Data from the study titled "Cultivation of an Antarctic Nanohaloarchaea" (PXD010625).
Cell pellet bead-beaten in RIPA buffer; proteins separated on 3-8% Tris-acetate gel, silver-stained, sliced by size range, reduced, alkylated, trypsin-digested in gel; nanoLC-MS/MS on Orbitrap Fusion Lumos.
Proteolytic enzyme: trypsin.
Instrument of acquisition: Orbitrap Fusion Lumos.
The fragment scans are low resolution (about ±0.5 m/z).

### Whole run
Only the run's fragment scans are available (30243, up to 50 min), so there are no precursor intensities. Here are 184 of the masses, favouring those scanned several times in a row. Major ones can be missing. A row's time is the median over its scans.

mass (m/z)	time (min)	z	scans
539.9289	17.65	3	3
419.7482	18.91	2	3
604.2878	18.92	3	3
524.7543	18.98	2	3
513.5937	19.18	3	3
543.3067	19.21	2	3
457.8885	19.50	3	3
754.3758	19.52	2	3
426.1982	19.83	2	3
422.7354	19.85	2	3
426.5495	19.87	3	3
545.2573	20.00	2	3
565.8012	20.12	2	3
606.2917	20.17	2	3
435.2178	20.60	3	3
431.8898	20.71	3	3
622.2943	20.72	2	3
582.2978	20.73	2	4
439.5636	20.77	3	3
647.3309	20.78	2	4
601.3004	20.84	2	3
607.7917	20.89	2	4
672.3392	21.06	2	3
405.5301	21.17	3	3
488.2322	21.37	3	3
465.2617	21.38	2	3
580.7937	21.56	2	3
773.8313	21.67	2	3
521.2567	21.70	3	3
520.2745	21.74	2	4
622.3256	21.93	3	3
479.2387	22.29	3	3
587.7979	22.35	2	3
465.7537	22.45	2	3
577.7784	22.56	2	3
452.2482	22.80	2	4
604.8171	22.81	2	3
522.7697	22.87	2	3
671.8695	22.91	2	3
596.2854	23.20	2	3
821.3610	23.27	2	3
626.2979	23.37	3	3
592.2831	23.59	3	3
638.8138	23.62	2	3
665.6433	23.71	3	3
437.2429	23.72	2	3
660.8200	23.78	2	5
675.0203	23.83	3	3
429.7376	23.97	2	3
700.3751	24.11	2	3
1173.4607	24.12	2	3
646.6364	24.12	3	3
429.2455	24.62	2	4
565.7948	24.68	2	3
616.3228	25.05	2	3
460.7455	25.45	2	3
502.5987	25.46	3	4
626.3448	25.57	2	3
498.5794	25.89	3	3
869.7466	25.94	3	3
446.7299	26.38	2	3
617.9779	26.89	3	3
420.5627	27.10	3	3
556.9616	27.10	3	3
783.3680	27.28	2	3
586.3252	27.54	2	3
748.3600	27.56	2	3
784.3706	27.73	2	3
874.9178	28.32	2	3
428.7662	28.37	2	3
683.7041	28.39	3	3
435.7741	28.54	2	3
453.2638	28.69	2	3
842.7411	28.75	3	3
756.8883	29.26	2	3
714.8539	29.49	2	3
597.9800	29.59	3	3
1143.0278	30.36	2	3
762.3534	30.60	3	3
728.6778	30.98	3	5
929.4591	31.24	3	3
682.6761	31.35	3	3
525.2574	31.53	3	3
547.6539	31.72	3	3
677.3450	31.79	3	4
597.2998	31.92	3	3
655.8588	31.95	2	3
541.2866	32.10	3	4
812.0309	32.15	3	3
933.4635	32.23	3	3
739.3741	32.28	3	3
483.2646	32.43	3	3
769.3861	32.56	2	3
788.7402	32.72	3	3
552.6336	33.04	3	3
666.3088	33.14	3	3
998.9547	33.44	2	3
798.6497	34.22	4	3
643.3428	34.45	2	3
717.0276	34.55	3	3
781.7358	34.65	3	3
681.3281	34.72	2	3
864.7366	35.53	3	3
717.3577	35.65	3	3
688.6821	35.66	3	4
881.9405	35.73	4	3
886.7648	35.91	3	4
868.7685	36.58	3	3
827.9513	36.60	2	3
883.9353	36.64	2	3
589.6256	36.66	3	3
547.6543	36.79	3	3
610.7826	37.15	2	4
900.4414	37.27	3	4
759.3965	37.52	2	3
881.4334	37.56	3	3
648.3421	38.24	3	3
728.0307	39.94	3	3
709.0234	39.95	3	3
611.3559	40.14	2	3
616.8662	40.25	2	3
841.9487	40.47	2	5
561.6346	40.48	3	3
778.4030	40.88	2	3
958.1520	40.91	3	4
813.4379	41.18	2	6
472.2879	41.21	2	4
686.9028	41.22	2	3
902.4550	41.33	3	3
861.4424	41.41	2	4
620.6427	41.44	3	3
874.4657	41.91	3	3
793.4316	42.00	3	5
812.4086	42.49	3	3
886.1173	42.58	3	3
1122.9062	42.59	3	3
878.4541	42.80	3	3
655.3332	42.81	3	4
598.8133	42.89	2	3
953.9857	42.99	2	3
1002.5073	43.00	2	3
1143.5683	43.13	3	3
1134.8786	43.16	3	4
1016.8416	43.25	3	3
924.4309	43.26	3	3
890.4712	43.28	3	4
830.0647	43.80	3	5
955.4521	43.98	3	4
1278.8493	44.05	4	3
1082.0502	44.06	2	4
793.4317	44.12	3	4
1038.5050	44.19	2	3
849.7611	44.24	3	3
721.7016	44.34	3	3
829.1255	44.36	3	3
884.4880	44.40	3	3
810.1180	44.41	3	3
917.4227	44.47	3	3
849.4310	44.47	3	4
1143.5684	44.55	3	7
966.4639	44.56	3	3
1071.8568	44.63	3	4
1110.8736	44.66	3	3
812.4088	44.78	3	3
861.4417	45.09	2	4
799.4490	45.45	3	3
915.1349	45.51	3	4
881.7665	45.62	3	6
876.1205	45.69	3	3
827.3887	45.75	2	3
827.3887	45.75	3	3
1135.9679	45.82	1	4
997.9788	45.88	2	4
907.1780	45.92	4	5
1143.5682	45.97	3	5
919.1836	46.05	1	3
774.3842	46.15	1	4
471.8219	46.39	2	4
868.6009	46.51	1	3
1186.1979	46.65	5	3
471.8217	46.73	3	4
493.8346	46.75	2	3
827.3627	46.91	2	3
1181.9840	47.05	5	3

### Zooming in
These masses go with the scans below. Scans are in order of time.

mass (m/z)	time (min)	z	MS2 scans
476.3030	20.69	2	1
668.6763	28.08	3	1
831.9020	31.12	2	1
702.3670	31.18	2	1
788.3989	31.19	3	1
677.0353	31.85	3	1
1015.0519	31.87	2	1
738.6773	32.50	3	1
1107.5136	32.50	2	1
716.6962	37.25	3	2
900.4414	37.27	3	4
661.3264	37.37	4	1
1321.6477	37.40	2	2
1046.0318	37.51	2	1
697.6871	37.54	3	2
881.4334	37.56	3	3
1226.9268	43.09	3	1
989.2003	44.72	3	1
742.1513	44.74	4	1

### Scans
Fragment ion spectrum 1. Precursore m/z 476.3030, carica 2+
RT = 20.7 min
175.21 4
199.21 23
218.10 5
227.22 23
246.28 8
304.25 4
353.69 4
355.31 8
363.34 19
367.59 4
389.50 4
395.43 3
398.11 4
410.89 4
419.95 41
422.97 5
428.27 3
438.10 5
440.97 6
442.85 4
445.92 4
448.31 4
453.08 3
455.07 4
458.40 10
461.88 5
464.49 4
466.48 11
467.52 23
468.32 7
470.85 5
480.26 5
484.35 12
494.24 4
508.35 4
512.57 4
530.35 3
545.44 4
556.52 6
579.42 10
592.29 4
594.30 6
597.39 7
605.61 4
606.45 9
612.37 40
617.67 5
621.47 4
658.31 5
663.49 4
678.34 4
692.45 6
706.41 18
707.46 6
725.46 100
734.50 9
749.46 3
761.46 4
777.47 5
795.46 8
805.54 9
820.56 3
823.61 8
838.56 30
Annotated peaks: 218.10 -> y2; 355.31 -> y3; 484.35 -> y4; 612.37 -> y5; 725.46 -> y6; 363.34 -> y6^2; 838.56 -> y7; 419.95 -> y7^2; 227.22 -> b2; 597.39 -> b5; 734.50 -> b6; 805.54 -> b7; 594.30 -> y5-H2O; 820.56 -> y7-H2O; 579.42 -> b5-H2O; 199.21 -> a2; 467.52 -> prec-H2O^2
Leading candidate: ILIKEHAK, probability 98%

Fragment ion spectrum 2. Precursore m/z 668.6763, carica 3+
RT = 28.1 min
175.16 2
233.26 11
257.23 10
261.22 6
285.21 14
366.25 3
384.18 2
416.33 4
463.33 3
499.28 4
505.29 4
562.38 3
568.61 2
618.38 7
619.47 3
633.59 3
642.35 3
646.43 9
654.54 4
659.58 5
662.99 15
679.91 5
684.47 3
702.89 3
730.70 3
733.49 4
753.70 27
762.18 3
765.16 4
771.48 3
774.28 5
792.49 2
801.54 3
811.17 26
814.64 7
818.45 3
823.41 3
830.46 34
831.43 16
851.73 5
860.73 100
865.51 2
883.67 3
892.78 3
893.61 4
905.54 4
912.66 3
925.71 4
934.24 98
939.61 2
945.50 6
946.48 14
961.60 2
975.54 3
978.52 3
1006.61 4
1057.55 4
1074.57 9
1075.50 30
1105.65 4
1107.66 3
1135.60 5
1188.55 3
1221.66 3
Annotated peaks: 175.16 -> y1; 905.54 -> y9; 1006.61 -> y10; 1135.60 -> y11; 702.89 -> y13^2; 753.70 -> y14^2; 811.17 -> y15^2; 860.73 -> y16^2; 934.24 -> y17^2; 285.21 -> b2; 384.18 -> b3; 499.28 -> b4; 679.91 -> b12^2; 823.41 -> b15^2; 830.46 -> y8-H2O; 366.25 -> b3-H2O; 257.23 -> a2; 646.43 -> y6 or y12^2; 662.99 -> prec-H2O^3; 831.43 -> y8-H2O iso1
Leading candidate: HFVDTIRETGSDTSVIAR, probability 99%

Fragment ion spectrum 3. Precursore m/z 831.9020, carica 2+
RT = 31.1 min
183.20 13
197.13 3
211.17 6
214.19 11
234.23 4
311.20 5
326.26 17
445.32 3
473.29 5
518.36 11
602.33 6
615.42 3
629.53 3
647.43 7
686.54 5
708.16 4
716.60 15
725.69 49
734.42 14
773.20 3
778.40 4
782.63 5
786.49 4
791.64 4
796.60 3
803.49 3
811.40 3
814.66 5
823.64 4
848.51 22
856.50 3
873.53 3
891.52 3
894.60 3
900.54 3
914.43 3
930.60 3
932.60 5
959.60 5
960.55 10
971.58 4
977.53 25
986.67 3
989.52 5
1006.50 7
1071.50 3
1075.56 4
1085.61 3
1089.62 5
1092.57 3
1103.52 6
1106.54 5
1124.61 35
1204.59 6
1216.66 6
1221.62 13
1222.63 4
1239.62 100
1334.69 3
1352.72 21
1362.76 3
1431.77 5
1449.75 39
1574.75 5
Annotated peaks: 234.23 -> y2; 518.36 -> y5; 647.43 -> y6; 734.42 -> y7; 848.51 -> y8; 977.53 -> y9; 1124.61 -> y10; 1239.62 -> y11; 1352.72 -> y12; 1449.75 -> y13; 725.69 -> y13^2; 782.63 -> y14^2; 214.19 -> b2; 311.20 -> b3; 686.54 -> b6; 959.60 -> y9-H2O; 960.55 -> y9-NH3; 1106.54 -> y10-H2O; 1221.62 -> y11-H2O; 1334.69 -> y12-H2O; 1431.77 -> y13-H2O; 716.60 -> y13-H2O^2; 197.13 -> b2-NH3
Leading candidate: VNPIDFENSEGNLSK, probability 99%

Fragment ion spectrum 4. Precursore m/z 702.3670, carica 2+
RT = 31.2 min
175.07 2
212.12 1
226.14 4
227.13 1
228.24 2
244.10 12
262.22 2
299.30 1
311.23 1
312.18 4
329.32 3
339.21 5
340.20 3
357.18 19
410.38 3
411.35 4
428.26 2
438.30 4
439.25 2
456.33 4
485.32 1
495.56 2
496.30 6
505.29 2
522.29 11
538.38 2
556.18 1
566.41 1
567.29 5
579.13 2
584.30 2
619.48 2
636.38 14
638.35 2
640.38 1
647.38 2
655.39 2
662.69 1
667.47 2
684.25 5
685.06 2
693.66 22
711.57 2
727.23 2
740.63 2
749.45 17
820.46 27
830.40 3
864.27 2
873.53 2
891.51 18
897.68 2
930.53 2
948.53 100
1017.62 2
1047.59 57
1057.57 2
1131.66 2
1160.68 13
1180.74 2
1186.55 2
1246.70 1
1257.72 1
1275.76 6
Annotated peaks: 262.22 -> y2; 522.29 -> y4; 636.38 -> y5; 749.45 -> y6; 820.46 -> y7; 891.51 -> y8; 948.53 -> y9; 1047.59 -> y10; 1160.68 -> y11; 1275.76 -> y12; 244.10 -> b2; 357.18 -> b3; 456.33 -> b4; 584.30 -> b6; 655.39 -> b7; 505.29 -> y4-NH3; 930.53 -> y9-H2O; 226.14 -> b2-H2O; 339.21 -> b3-H2O; 438.30 -> b4-H2O; 496.30 -> b5-NH3; 567.29 -> b6-NH3; 329.32 -> a3; 693.66 -> prec-H2O^2
Leading candidate: QDIVGAAINPYSR, probability 99%

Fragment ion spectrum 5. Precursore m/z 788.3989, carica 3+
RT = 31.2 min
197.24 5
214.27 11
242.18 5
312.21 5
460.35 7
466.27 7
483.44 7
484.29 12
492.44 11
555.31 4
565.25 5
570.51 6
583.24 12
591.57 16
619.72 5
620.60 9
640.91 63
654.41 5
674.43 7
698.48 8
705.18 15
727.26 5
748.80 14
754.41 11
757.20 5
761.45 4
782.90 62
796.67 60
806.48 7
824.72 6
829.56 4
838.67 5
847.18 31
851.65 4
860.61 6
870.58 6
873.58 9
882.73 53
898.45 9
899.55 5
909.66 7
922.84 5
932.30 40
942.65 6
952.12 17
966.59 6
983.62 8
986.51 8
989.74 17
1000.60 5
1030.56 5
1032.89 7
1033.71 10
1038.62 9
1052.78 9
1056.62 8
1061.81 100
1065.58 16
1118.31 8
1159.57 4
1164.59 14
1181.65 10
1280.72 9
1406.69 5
Annotated peaks: 460.35 -> y3; 674.43 -> y5; 983.62 -> y8; 492.44 -> y8^2; 1181.65 -> y10; 1280.72 -> y11; 640.91 -> y11^2; 698.48 -> y12^2; 796.67 -> y14^2; 847.18 -> y15^2; 565.25 -> y15^3; 882.73 -> y16^2; 932.30 -> y17^2; 989.74 -> y18^2; 1032.89 -> y19^2; 1061.81 -> y20^2; 1118.31 -> y21^2; 242.18 -> b2; 1030.56 -> b20^2; 873.58 -> y16-H2O^2; 1052.78 -> y20-H2O^2; 484.29 -> b5-NH3; 754.41 -> b8-H2O; 1065.58 -> b11-H2O; 214.27 -> a2; 591.57 -> y10^2 or b12^2; 1164.59 -> y10-NH3 or b12-H2O
Leading candidate: QIGSDVATPVDVPTPPDVDRER, probability 99%

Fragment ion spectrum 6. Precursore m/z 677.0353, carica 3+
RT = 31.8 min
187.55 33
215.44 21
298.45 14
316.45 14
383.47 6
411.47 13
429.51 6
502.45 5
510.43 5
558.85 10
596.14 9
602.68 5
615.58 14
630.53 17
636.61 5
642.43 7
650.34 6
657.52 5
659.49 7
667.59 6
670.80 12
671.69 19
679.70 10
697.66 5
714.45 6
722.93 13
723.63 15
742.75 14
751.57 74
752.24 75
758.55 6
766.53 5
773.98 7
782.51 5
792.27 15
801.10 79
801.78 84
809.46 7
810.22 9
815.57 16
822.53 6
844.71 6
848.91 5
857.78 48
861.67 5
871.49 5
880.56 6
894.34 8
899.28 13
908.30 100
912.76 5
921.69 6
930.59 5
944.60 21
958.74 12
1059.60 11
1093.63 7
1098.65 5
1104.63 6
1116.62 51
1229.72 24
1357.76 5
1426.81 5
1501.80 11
Annotated peaks: 502.45 -> y4; 630.53 -> y6; 758.55 -> y7; 815.57 -> y8; 944.60 -> y9; 1059.60 -> y10; 1116.62 -> y11; 558.85 -> y11^2; 1229.72 -> y12; 615.58 -> y12^2; 1357.76 -> y13; 679.70 -> y13^2; 722.93 -> y14^2; 1501.80 -> y15; 751.57 -> y15^2; 801.10 -> y16^2; 857.78 -> y17^2; 908.30 -> y18^2; 215.44 -> b4^2; 636.61 -> b13^2; 1098.65 -> y11-H2O; 1426.81 -> y14-H2O; 899.28 -> y18-H2O^2; 510.43 -> b5-H2O; 782.51 -> b8-H2O; 861.67 -> b18-H2O^2
Leading candidate: TLTIVGSQLGDEGKGALVDR, probability 99%

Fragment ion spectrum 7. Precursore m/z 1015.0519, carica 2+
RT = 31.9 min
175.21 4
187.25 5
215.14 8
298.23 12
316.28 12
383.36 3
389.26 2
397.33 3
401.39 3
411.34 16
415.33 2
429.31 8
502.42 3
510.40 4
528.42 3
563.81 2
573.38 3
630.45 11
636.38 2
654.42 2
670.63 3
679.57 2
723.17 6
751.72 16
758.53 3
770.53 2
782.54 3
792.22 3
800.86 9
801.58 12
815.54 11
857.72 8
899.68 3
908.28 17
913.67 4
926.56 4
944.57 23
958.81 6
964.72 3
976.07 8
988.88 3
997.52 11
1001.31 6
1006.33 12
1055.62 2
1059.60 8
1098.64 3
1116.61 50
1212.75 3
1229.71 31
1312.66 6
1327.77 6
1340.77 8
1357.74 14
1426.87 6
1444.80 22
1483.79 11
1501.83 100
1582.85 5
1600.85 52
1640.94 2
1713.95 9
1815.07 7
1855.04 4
The same neutral mass as scan 6, in a different charge state and at about the same time. The peaks in common include that scan's y13, y13^2, y14^2, y15, y15^2, y16^2, y17^2 and y18^2.
Annotated peaks: 175.21 -> y1; 389.26 -> y3; 502.42 -> y4; 573.38 -> y5; 630.45 -> y6; 758.53 -> y7; 815.54 -> y8; 944.57 -> y9; 1059.60 -> y10; 1116.61 -> y11; 1229.71 -> y12; 1357.74 -> y13; 679.57 -> y13^2; 1444.80 -> y14; 723.17 -> y14^2; 1501.83 -> y15; 751.72 -> y15^2; 1600.85 -> y16; 800.86 -> y16^2; 1713.95 -> y17; 857.72 -> y17^2; 1815.07 -> y18; 908.28 -> y18^2; 964.72 -> y19^2; 215.14 -> b2; 316.28 -> b3; 429.31 -> b4; 528.42 -> b5; 913.67 -> b9; 1640.94 -> b17; 1855.04 -> b19; 926.56 -> y9-H2O; 1098.64 -> y11-H2O; 1212.75 -> y12-NH3; 1340.77 -> y13-NH3; 1426.87 -> y14-H2O; 1483.79 -> y15-H2O; 1582.85 -> y16-H2O; 298.23 -> b3-H2O; 411.34 -> b4-H2O; 510.40 -> b5-H2O; 654.42 -> b7-H2O; 782.54 -> b8-H2O; 187.25 -> a2; 401.39 -> a4; 1006.33 -> prec-H2O^2
Leading candidate: TLTIVGSQLGDEGKGALVDR, probability 99%

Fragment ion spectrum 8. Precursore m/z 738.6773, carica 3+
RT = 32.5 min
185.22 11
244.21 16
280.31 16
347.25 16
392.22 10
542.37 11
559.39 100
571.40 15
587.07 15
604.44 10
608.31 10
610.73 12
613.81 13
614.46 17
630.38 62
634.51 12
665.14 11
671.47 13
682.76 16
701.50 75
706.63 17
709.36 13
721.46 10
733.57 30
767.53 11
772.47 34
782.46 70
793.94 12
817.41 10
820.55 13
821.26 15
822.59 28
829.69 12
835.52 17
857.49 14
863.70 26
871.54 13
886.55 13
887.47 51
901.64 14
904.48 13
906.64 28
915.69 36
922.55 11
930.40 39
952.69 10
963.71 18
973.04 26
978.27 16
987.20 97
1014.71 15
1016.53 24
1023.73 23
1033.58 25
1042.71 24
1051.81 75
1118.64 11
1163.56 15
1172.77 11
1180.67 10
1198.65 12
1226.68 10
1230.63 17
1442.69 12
Annotated peaks: 347.25 -> y3; 559.39 -> y5; 280.31 -> y5^2; 630.38 -> y6; 701.50 -> y7; 772.47 -> y8; 887.47 -> y9; 1016.53 -> y10; 1163.56 -> y11; 822.59 -> y15^2; 571.40 -> b6; 835.52 -> b8; 1198.65 -> b11; 1442.69 -> b13; 542.37 -> y5-NH3; 817.41 -> b8-H2O; 904.48 -> b9-H2O; 1033.58 -> b10-H2O; 1180.67 -> b11-H2O; 185.22 -> a2; 922.55 -> b9 or y17^2
Leading candidate: LVTGAEYTSEFEDAAAPDATR, probability 99%

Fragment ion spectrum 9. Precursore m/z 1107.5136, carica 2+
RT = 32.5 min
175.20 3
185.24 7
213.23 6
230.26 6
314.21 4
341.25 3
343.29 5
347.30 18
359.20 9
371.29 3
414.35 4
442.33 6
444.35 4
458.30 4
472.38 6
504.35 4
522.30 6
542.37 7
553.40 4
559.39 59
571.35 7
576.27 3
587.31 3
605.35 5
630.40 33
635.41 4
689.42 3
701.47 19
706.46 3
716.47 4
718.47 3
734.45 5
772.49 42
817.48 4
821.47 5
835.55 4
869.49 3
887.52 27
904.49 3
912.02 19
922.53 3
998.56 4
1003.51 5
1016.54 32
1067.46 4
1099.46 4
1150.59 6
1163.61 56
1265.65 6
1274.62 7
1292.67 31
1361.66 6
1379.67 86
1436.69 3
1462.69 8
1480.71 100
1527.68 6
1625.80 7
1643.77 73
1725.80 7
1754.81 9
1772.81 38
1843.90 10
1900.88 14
The same neutral mass as scan 8, in a different charge state and at about the same time. The peaks in common include that scan's y3, y5, y6, y7, y8, y9, y10 and y11.
Annotated peaks: 175.20 -> y1; 347.30 -> y3; 559.39 -> y5; 630.40 -> y6; 701.47 -> y7; 772.49 -> y8; 887.52 -> y9; 1016.54 -> y10; 1163.61 -> y11; 1292.67 -> y12; 1379.67 -> y13; 1480.71 -> y14; 1643.77 -> y15; 1772.81 -> y16; 1843.90 -> y17; 1900.88 -> y18; 213.23 -> b2; 314.21 -> b3; 371.29 -> b4; 442.33 -> b5; 571.35 -> b6; 734.45 -> b7; 835.55 -> b8; 922.53 -> b9; 444.35 -> y4-H2O; 542.37 -> y5-NH3; 869.49 -> y9-H2O; 998.56 -> y10-H2O; 1274.62 -> y12-H2O; 1361.66 -> y13-H2O; 1462.69 -> y14-H2O; 1625.80 -> y15-H2O; 1754.81 -> y16-H2O; 553.40 -> b6-H2O; 716.47 -> b7-H2O; 817.48 -> b8-H2O; 904.49 -> b9-H2O; 185.24 -> a2; 343.29 -> a4; 414.35 -> a5; 706.46 -> a7
Leading candidate: LVTGAEYTSEFEDAAAPDATR, probability 99%

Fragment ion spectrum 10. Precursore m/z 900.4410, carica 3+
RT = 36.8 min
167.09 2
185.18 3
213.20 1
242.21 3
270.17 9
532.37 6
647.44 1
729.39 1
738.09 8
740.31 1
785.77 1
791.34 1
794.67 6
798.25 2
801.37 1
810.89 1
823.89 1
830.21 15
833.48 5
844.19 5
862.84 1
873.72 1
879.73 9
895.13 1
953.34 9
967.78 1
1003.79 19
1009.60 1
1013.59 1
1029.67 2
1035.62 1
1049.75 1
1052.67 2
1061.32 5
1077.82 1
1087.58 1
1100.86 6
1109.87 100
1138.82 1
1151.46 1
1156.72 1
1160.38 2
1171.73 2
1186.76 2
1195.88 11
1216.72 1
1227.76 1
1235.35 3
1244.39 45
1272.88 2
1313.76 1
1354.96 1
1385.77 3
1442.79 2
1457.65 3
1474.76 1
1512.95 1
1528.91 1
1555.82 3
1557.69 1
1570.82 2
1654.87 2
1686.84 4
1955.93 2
Annotated peaks: 532.37 -> y6; 833.48 -> y9; 1474.76 -> y14; 738.09 -> y14^2; 794.67 -> y15^2; 1686.84 -> y16; 844.19 -> y16^2; 879.73 -> y17^2; 953.34 -> y18^2; 1003.79 -> y19^2; 1061.32 -> y20^2; 1109.87 -> y21^2; 1195.88 -> y22^2; 1244.39 -> y23^2; 830.21 -> y23^3; 1457.65 -> y14-NH3; 1100.86 -> y21-H2O^2; 1186.76 -> y22-H2O^2; 1235.35 -> y23-H2O^2; 185.18 -> a2
Leading candidate: LVPD[+57.0215]PDTFAVLPWRSDGEDGSAAAR, probability 80%; alternatively [+57.0215]-LVPDPDTFAVLPWRSDGEDGSAAAR, probability 5%; alternatively something else, probability 15%
The peaks do not settle the modification site.

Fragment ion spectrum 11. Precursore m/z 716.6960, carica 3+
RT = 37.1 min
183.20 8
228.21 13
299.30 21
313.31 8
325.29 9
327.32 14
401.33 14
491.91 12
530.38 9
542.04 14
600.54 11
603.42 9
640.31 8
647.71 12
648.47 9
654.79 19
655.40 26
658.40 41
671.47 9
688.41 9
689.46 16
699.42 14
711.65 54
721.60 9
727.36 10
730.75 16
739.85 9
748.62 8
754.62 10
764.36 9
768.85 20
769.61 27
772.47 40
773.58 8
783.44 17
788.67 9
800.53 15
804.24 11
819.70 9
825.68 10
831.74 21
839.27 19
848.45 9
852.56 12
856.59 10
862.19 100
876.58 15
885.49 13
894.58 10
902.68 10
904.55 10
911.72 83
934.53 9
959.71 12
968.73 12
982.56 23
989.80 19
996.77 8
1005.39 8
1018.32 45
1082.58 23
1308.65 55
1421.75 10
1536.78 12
Annotated peaks: none made
Leading candidate: no peptide assigned

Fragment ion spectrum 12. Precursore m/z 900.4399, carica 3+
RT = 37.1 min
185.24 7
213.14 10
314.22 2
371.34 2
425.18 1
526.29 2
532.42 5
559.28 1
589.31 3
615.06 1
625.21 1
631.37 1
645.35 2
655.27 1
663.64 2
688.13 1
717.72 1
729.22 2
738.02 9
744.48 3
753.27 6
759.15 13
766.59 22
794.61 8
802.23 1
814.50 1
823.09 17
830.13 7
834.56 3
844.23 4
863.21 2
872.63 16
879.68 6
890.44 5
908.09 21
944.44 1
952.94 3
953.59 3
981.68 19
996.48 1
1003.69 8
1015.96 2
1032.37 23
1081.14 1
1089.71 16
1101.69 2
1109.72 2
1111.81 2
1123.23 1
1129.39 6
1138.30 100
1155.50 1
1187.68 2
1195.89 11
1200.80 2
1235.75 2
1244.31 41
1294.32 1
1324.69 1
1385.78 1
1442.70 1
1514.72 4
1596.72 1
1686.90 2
Annotated peaks: 532.42 -> y6; 890.44 -> y9; 766.59 -> y14^2; 823.09 -> y15^2; 872.63 -> y16^2; 908.09 -> y17^2; 981.68 -> y18^2; 1032.37 -> y19^2; 1089.71 -> y20^2; 1138.30 -> y21^2; 759.15 -> y21^3; 1195.89 -> y22^2; 1244.31 -> y23^2; 830.13 -> y23^3; 213.14 -> b2; 1514.72 -> y14-NH3; 185.24 -> a2
Leading candidate: LVPDPDTFAVLPWRSDGED[+57.0215]GSAAAR, probability 35%; alternatively LVPDPDTFAVLPWRSDGE[+57.0215]DGSAAAR, probability 25%; alternatively something else, probability 40%
The peaks do not settle the modification site.

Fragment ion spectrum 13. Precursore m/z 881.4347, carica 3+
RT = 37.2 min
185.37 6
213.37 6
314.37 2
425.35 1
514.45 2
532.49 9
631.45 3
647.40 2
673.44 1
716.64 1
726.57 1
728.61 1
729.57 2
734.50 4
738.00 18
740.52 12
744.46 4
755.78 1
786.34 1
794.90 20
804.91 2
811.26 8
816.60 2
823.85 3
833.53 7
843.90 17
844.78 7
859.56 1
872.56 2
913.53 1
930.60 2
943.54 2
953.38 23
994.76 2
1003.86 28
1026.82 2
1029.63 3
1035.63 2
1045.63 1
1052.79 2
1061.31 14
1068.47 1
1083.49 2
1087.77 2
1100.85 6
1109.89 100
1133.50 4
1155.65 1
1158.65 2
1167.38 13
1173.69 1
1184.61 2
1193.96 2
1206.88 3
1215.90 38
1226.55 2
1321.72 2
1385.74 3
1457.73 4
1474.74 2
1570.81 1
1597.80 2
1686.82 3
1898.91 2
Annotated peaks: 532.49 -> y6; 833.53 -> y9; 738.00 -> y14^2; 1686.82 -> y16; 953.38 -> y18^2; 1003.86 -> y19^2; 1061.31 -> y20^2; 1109.89 -> y21^2; 740.52 -> y21^3; 1167.38 -> y22^2; 1215.90 -> y23^2; 213.37 -> b2; 816.60 -> y9-NH3; 930.60 -> y10-H2O; 1457.73 -> y14-NH3; 1100.85 -> y21-H2O^2; 1206.88 -> y23-H2O^2; 185.37 -> a2; 843.90 -> y16^2 or y24^3
Leading candidate: LVPDPDTFAVLPWRSDGEDGSAAAR, probability 99%

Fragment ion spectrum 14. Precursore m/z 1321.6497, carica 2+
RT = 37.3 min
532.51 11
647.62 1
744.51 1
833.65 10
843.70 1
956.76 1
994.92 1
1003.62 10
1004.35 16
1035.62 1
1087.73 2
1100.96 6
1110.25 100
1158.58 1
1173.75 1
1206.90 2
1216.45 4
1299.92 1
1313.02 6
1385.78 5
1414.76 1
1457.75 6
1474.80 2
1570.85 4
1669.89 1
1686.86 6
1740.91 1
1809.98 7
The same neutral mass as scan 13, in a different charge state and at about the same time. Shared peaks include that scan's y6, y9, y16 and y19^2.
Annotated peaks: 532.51 -> y6; 833.65 -> y9; 1035.62 -> y11; 1474.80 -> y14; 1686.86 -> y16; 1003.62 -> y19^2; 1809.98 -> b16; 1173.75 -> y12-H2O; 1457.75 -> y14-NH3; 1570.85 -> y15-NH3; 1100.96 -> y21-H2O^2; 1313.02 -> prec-H2O^2
Leading candidate: LVPDPDTFAVLPWRSDGEDGSAAAR, probability 90%

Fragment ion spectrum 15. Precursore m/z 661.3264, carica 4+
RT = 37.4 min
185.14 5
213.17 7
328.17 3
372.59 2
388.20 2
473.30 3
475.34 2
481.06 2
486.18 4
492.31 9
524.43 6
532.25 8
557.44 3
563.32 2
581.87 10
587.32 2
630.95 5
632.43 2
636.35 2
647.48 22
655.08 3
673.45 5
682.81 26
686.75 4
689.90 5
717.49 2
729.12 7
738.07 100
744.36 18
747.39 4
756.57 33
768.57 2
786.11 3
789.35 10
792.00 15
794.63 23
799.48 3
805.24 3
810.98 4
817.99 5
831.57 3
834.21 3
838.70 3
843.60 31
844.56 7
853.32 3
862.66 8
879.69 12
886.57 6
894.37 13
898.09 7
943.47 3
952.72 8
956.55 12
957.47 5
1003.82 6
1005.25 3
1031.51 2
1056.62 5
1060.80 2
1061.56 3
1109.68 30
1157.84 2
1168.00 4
The same neutral mass as scan 13, at another charge and at about the same time. Recurring here: scan 13's b2, y6, y14^2 and y21^2.
Annotated peaks: 388.20 -> y4; 475.34 -> y5; 532.25 -> y6; 647.48 -> y7; 738.07 -> y14^2; 492.31 -> y14^3; 794.63 -> y15^2; 879.69 -> y17^2; 1109.68 -> y21^2; 213.17 -> b2; 956.55 -> b9; 185.14 -> a2; 843.60 -> y16^2 or y24^3; 957.47 -> b9 iso1
Leading candidate: LVPDPDTFAVLPWRSDGEDGSAAAR, probability 99%

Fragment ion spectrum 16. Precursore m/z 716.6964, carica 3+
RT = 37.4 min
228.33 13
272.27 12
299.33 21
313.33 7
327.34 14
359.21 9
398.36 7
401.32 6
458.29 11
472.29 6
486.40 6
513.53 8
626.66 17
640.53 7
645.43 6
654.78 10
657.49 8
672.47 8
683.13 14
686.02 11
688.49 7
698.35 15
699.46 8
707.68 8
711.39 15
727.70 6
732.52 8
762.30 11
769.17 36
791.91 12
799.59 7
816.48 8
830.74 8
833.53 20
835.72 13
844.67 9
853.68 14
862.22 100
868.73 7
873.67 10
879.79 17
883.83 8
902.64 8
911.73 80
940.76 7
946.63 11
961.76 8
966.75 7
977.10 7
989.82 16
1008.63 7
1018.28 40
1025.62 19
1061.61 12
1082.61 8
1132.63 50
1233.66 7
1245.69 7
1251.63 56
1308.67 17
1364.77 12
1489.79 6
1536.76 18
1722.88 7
Annotated peaks: 657.49 -> y5; 1025.62 -> y8; 513.53 -> y8^2; 1251.63 -> y10; 626.66 -> y10^2; 1364.77 -> y11; 683.13 -> y11^2; 1536.76 -> y12; 769.17 -> y12^2; 1722.88 -> y13; 862.22 -> y13^2; 911.73 -> y14^2; 989.82 -> y16^2; 1018.28 -> y17^2; 228.33 -> b3; 327.34 -> b4; 1008.63 -> y8-NH3; 1233.66 -> y10-H2O; 902.64 -> y14-H2O^2; 299.33 -> a4; 398.36 -> a5
Leading candidate: LGGVVWD[+57.0215]LPEPRDEFFSK, probability 60%; alternatively LGGVVWDLPE[+57.0215]PRDEFFSK, probability 10%; alternatively something else, probability 30%
The peaks do not settle the modification site.

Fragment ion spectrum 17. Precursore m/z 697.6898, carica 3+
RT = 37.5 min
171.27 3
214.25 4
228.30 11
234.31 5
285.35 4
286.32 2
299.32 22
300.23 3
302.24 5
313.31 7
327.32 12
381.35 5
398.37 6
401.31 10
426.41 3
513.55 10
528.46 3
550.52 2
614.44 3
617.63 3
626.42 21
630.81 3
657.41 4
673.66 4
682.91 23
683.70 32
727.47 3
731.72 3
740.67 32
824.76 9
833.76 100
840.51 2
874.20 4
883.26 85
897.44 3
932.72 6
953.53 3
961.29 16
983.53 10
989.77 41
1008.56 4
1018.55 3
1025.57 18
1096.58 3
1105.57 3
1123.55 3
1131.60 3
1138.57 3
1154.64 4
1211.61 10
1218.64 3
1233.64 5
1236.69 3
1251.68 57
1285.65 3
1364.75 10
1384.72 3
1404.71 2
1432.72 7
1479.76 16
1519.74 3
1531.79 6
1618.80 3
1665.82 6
Annotated peaks: 234.31 -> y2; 381.35 -> y3; 528.46 -> y4; 657.41 -> y5; 1025.57 -> y8; 513.55 -> y8^2; 1154.64 -> y9; 1251.68 -> y10; 626.42 -> y10^2; 1364.75 -> y11; 682.91 -> y11^2; 1479.76 -> y12; 740.67 -> y12^2; 1665.82 -> y13; 833.76 -> y13^2; 883.26 -> y14^2; 932.72 -> y15^2; 961.29 -> y16^2; 989.77 -> y17^2; 171.27 -> b2; 228.30 -> b3; 327.32 -> b4; 426.41 -> b5; 727.47 -> b7; 840.51 -> b8; 1008.56 -> y8-NH3; 1233.64 -> y10-H2O; 299.32 -> a4; 398.37 -> a5; 824.76 -> y13-H2O^2 or y13-NH3^2
Leading candidate: LGGVVWDLPEPRDEFFSK, probability 99%

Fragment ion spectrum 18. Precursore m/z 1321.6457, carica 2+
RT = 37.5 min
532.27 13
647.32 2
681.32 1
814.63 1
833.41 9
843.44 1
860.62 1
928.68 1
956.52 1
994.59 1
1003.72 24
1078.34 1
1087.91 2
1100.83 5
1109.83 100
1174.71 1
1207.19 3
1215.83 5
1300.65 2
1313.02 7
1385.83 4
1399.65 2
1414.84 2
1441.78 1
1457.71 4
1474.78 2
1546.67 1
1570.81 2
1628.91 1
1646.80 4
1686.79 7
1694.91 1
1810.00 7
Same neutral mass as scan 15, in a different charge state and at about the same time. The peaks in common include that scan's b9, y6, y7 and y21^2.
Annotated peaks: 532.27 -> y6; 647.32 -> y7; 833.41 -> y9; 1686.79 -> y16; 1003.72 -> y19^2; 1109.83 -> y21^2; 1215.83 -> y23^2; 956.52 -> b9; 1694.91 -> b15; 1810.00 -> b16; 1457.71 -> y14-NH3; 1100.83 -> y21-H2O^2
Leading candidate: LVPDPDTFAVLPWRSDGEDGSAAAR, probability 90%

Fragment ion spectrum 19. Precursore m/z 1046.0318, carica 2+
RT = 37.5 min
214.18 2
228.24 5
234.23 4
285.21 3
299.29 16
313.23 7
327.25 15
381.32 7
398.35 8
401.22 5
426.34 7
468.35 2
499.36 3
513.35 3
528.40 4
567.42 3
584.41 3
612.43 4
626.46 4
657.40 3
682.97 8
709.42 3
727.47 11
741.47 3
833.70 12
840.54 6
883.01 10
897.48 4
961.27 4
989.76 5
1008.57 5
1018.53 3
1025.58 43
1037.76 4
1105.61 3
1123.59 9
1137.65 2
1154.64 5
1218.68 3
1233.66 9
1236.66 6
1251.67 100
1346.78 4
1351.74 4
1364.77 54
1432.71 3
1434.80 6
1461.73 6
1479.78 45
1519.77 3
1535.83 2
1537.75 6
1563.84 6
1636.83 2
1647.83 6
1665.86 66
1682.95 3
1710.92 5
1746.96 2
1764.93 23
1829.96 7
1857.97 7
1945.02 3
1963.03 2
Same neutral mass as scan 17, in a different charge state and at about the same time. The peaks in common include that scan's y11, y11^2, y12, y13, y13^2, y14^2, y16^2 and y17^2.
Annotated peaks: 234.23 -> y2; 381.32 -> y3; 528.40 -> y4; 657.40 -> y5; 1025.58 -> y8; 1154.64 -> y9; 1251.67 -> y10; 626.46 -> y10^2; 1364.77 -> y11; 682.97 -> y11^2; 1479.78 -> y12; 1665.86 -> y13; 833.70 -> y13^2; 1764.93 -> y14; 883.01 -> y14^2; 961.27 -> y16^2; 989.76 -> y17^2; 228.24 -> b3; 327.25 -> b4; 426.34 -> b5; 612.43 -> b6; 727.47 -> b7; 840.54 -> b8; 1434.80 -> b13; 1563.84 -> b14; 1710.92 -> b15; 1857.97 -> b16; 1945.02 -> b17; 1008.57 -> y8-NH3; 1137.65 -> y9-NH3; 1233.66 -> y10-H2O; 1346.78 -> y11-H2O; 1461.73 -> y12-H2O; 1647.83 -> y13-H2O; 1746.96 -> y14-H2O; 709.42 -> b7-H2O; 299.29 -> a4; 398.35 -> a5; 584.41 -> a6; 1535.83 -> a14; 1682.95 -> a15; 1829.96 -> a16
Leading candidate: LGGVVWDLPEPRDEFFSK, probability 99%

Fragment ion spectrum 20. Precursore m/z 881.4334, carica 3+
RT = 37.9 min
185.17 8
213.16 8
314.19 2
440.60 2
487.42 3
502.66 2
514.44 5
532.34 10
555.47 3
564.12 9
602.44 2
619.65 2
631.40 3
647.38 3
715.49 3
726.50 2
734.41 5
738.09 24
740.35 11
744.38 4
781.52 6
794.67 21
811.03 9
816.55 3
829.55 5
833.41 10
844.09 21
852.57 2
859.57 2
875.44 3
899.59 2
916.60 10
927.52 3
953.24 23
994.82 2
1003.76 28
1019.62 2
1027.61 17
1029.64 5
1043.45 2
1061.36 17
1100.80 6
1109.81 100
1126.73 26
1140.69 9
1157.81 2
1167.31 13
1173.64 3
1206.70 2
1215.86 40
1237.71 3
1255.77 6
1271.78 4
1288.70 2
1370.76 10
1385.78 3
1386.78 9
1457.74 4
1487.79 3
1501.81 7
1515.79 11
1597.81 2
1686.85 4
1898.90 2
Same neutral mass as scan 18, in a different charge state and at about the same time. The peaks in common include scan 18's y6, y7, y9, y16, y19^2, y21^2 and y23^2.
Annotated peaks: 532.34 -> y6; 647.38 -> y7; 833.41 -> y9; 738.09 -> y14^2; 794.67 -> y15^2; 1686.85 -> y16; 953.24 -> y18^2; 1003.76 -> y19^2; 1061.36 -> y20^2; 1109.81 -> y21^2; 740.35 -> y21^3; 1167.31 -> y22^2; 1215.86 -> y23^2; 811.03 -> y23^3; 213.16 -> b2; 726.50 -> b13^2; 1457.74 -> y14-NH3; 1206.70 -> y23-H2O^2; 185.17 -> a2; 1027.61 -> a10; 1140.69 -> a11; 844.09 -> y16^2 or y24^3; 875.44 -> prec-H2O^3
Leading candidate: LVPDPDTFAVLPWRSDGEDGSAAAR, probability 90%

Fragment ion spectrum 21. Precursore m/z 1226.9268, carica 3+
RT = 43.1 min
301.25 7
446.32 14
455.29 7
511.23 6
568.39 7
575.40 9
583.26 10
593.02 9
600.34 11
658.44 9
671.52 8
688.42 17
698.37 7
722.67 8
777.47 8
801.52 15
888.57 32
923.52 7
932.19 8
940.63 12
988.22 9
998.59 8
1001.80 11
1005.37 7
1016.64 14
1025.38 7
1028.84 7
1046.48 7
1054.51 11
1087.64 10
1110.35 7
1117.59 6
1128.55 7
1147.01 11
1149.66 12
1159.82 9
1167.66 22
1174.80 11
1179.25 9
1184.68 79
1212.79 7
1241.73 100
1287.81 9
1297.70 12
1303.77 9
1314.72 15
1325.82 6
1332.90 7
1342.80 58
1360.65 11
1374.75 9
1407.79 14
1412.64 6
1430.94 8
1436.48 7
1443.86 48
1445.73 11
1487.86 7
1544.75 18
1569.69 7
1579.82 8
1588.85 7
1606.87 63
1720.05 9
Annotated peaks: 446.32 -> y4; 575.40 -> y5; 688.42 -> y6; 801.52 -> y7; 888.57 -> y8; 1016.64 -> y9; 1087.64 -> y10; 1184.68 -> y11; 593.02 -> y11^2; 1241.73 -> y12; 1342.80 -> y13; 1443.86 -> y14; 722.67 -> y14^2; 1606.87 -> y15; 1720.05 -> y16; 1117.59 -> y21^2; 301.25 -> b3; 600.34 -> b6; 1054.51 -> b11; 1314.72 -> b13; 1445.73 -> b14; 1544.75 -> b15; 671.52 -> y6-NH3; 998.59 -> y9-H2O; 1325.82 -> y13-NH3; 1588.85 -> y15-H2O; 583.26 -> b6-NH3; 923.52 -> b10-NH3; 1149.66 -> b12-H2O; 1297.70 -> b13-NH3; 1287.81 -> b25-H2O^2; 1430.94 -> b28-H2O^2; 1167.66 -> b12 or y11-NH3
Leading candidate: EGNVAEGPGENIFMVNDGEIYTTGPAQSILEGITR, probability 99%

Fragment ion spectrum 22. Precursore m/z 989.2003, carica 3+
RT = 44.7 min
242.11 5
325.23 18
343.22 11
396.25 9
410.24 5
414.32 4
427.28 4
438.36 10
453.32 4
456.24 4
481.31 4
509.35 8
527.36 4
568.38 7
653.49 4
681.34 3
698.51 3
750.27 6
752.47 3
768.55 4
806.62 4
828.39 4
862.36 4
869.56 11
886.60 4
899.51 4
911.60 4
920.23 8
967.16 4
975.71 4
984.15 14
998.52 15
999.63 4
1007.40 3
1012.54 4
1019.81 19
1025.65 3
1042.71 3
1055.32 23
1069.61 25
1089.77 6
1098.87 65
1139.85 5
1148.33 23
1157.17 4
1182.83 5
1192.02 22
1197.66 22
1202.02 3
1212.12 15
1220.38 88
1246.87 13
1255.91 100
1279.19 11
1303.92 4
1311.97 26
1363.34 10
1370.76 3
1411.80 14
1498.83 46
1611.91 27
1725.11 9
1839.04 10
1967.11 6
Annotated peaks: 568.38 -> y4; 681.34 -> y5; 768.55 -> y6; 869.56 -> y7; 998.52 -> y8; 1069.61 -> y9; 1197.66 -> y10; 1411.80 -> y12; 1498.83 -> y13; 1611.91 -> y14; 806.62 -> y14^2; 1725.11 -> y15; 1839.04 -> y16; 920.23 -> y16^2; 1967.11 -> y17; 984.15 -> y17^2; 1019.81 -> y18^2; 1055.32 -> y19^2; 1098.87 -> y20^2; 1148.33 -> y21^2; 1192.02 -> y22^2; 1220.38 -> y23^2; 1255.91 -> y24^2; 1311.97 -> y25^2; 242.11 -> b3; 343.22 -> b4; 456.24 -> b5; 527.36 -> b6; 999.63 -> b12; 1089.77 -> y20-H2O^2; 1182.83 -> y22-H2O^2; 1246.87 -> y24-H2O^2; 325.23 -> b4-H2O; 438.36 -> b5-H2O; 509.35 -> b6-H2O; 653.49 -> b8-H2O; 752.47 -> b9-H2O
Leading candidate: GALTIAGSVSAAQNLISTLKAETSLYETR, probability 99%

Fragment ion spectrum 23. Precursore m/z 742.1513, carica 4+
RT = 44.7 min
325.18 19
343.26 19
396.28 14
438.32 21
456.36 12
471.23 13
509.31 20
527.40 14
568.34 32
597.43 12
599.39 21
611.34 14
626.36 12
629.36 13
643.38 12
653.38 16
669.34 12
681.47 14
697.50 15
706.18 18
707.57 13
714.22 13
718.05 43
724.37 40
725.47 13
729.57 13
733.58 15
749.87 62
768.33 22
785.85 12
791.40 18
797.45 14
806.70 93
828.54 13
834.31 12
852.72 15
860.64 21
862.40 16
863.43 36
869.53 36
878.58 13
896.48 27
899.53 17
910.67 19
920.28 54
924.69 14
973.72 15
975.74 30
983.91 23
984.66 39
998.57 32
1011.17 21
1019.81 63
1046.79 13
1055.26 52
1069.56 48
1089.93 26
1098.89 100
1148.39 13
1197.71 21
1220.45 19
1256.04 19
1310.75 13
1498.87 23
Same neutral mass as scan 22, at another charge and at about the same time. Shared peaks include scan 22's y14^2, y16^2, y18^2, y19^2, y20^2, y21^2, y23^2 and y24^2.
Annotated peaks: 568.34 -> y4; 681.47 -> y5; 768.33 -> y6; 869.53 -> y7; 998.57 -> y8; 1069.56 -> y9; 1197.71 -> y10; 599.39 -> y10^2; 1310.75 -> y11; 1498.87 -> y13; 749.87 -> y13^2; 806.70 -> y14^2; 863.43 -> y15^2; 920.28 -> y16^2; 1019.81 -> y18^2; 1055.26 -> y19^2; 1098.89 -> y20^2; 1148.39 -> y21^2; 1220.45 -> y23^2; 1256.04 -> y24^2; 343.26 -> b4; 456.36 -> b5; 527.40 -> b6; 828.54 -> b18^2; 325.18 -> b4-H2O; 438.32 -> b5-H2O; 509.31 -> b6-H2O; 653.38 -> b8-H2O; 910.67 -> b11-H2O
Leading candidate: GALTIAGSVSAAQNLISTLKAETSLYETR, probability 99%

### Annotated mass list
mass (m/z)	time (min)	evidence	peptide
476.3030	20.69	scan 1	ILIKEHAK
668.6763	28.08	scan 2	HFVDTIRETGSDTSVIAR
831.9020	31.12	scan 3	VNPIDFENSEGNLSK
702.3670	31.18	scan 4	QDIVGAAINPYSR
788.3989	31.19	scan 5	QIGSDVATPVDVPTPPDVDRER
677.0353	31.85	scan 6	TLTIVGSQLGDEGKGALVDR
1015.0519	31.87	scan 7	TLTIVGSQLGDEGKGALVDR
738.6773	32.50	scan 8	LVTGAEYTSEFEDAAAPDATR
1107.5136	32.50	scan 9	LVTGAEYTSEFEDAAAPDATR
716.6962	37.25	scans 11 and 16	LGGVVWD[+57.0215]LPEPRDEFFSK (uncertain)
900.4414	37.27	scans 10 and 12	LVPD[+57.0215]PDTFAVLPWRSDGEDGSAAAR (site uncertain)
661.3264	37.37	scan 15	LVPDPDTFAVLPWRSDGEDGSAAAR
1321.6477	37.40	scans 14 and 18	LVPDPDTFAVLPWRSDGEDGSAAAR
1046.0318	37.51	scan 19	LGGVVWDLPEPRDEFFSK
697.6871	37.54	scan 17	LGGVVWDLPEPRDEFFSK
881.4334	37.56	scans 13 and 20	LVPDPDTFAVLPWRSDGEDGSAAAR
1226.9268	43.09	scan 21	EGNVAEGPGENIFMVNDGEIYTTGPAQSILEGITR
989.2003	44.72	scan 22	GALTIAGSVSAAQNLISTLKAETSLYETR
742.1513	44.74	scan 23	GALTIAGSVSAAQNLISTLKAETSLYETR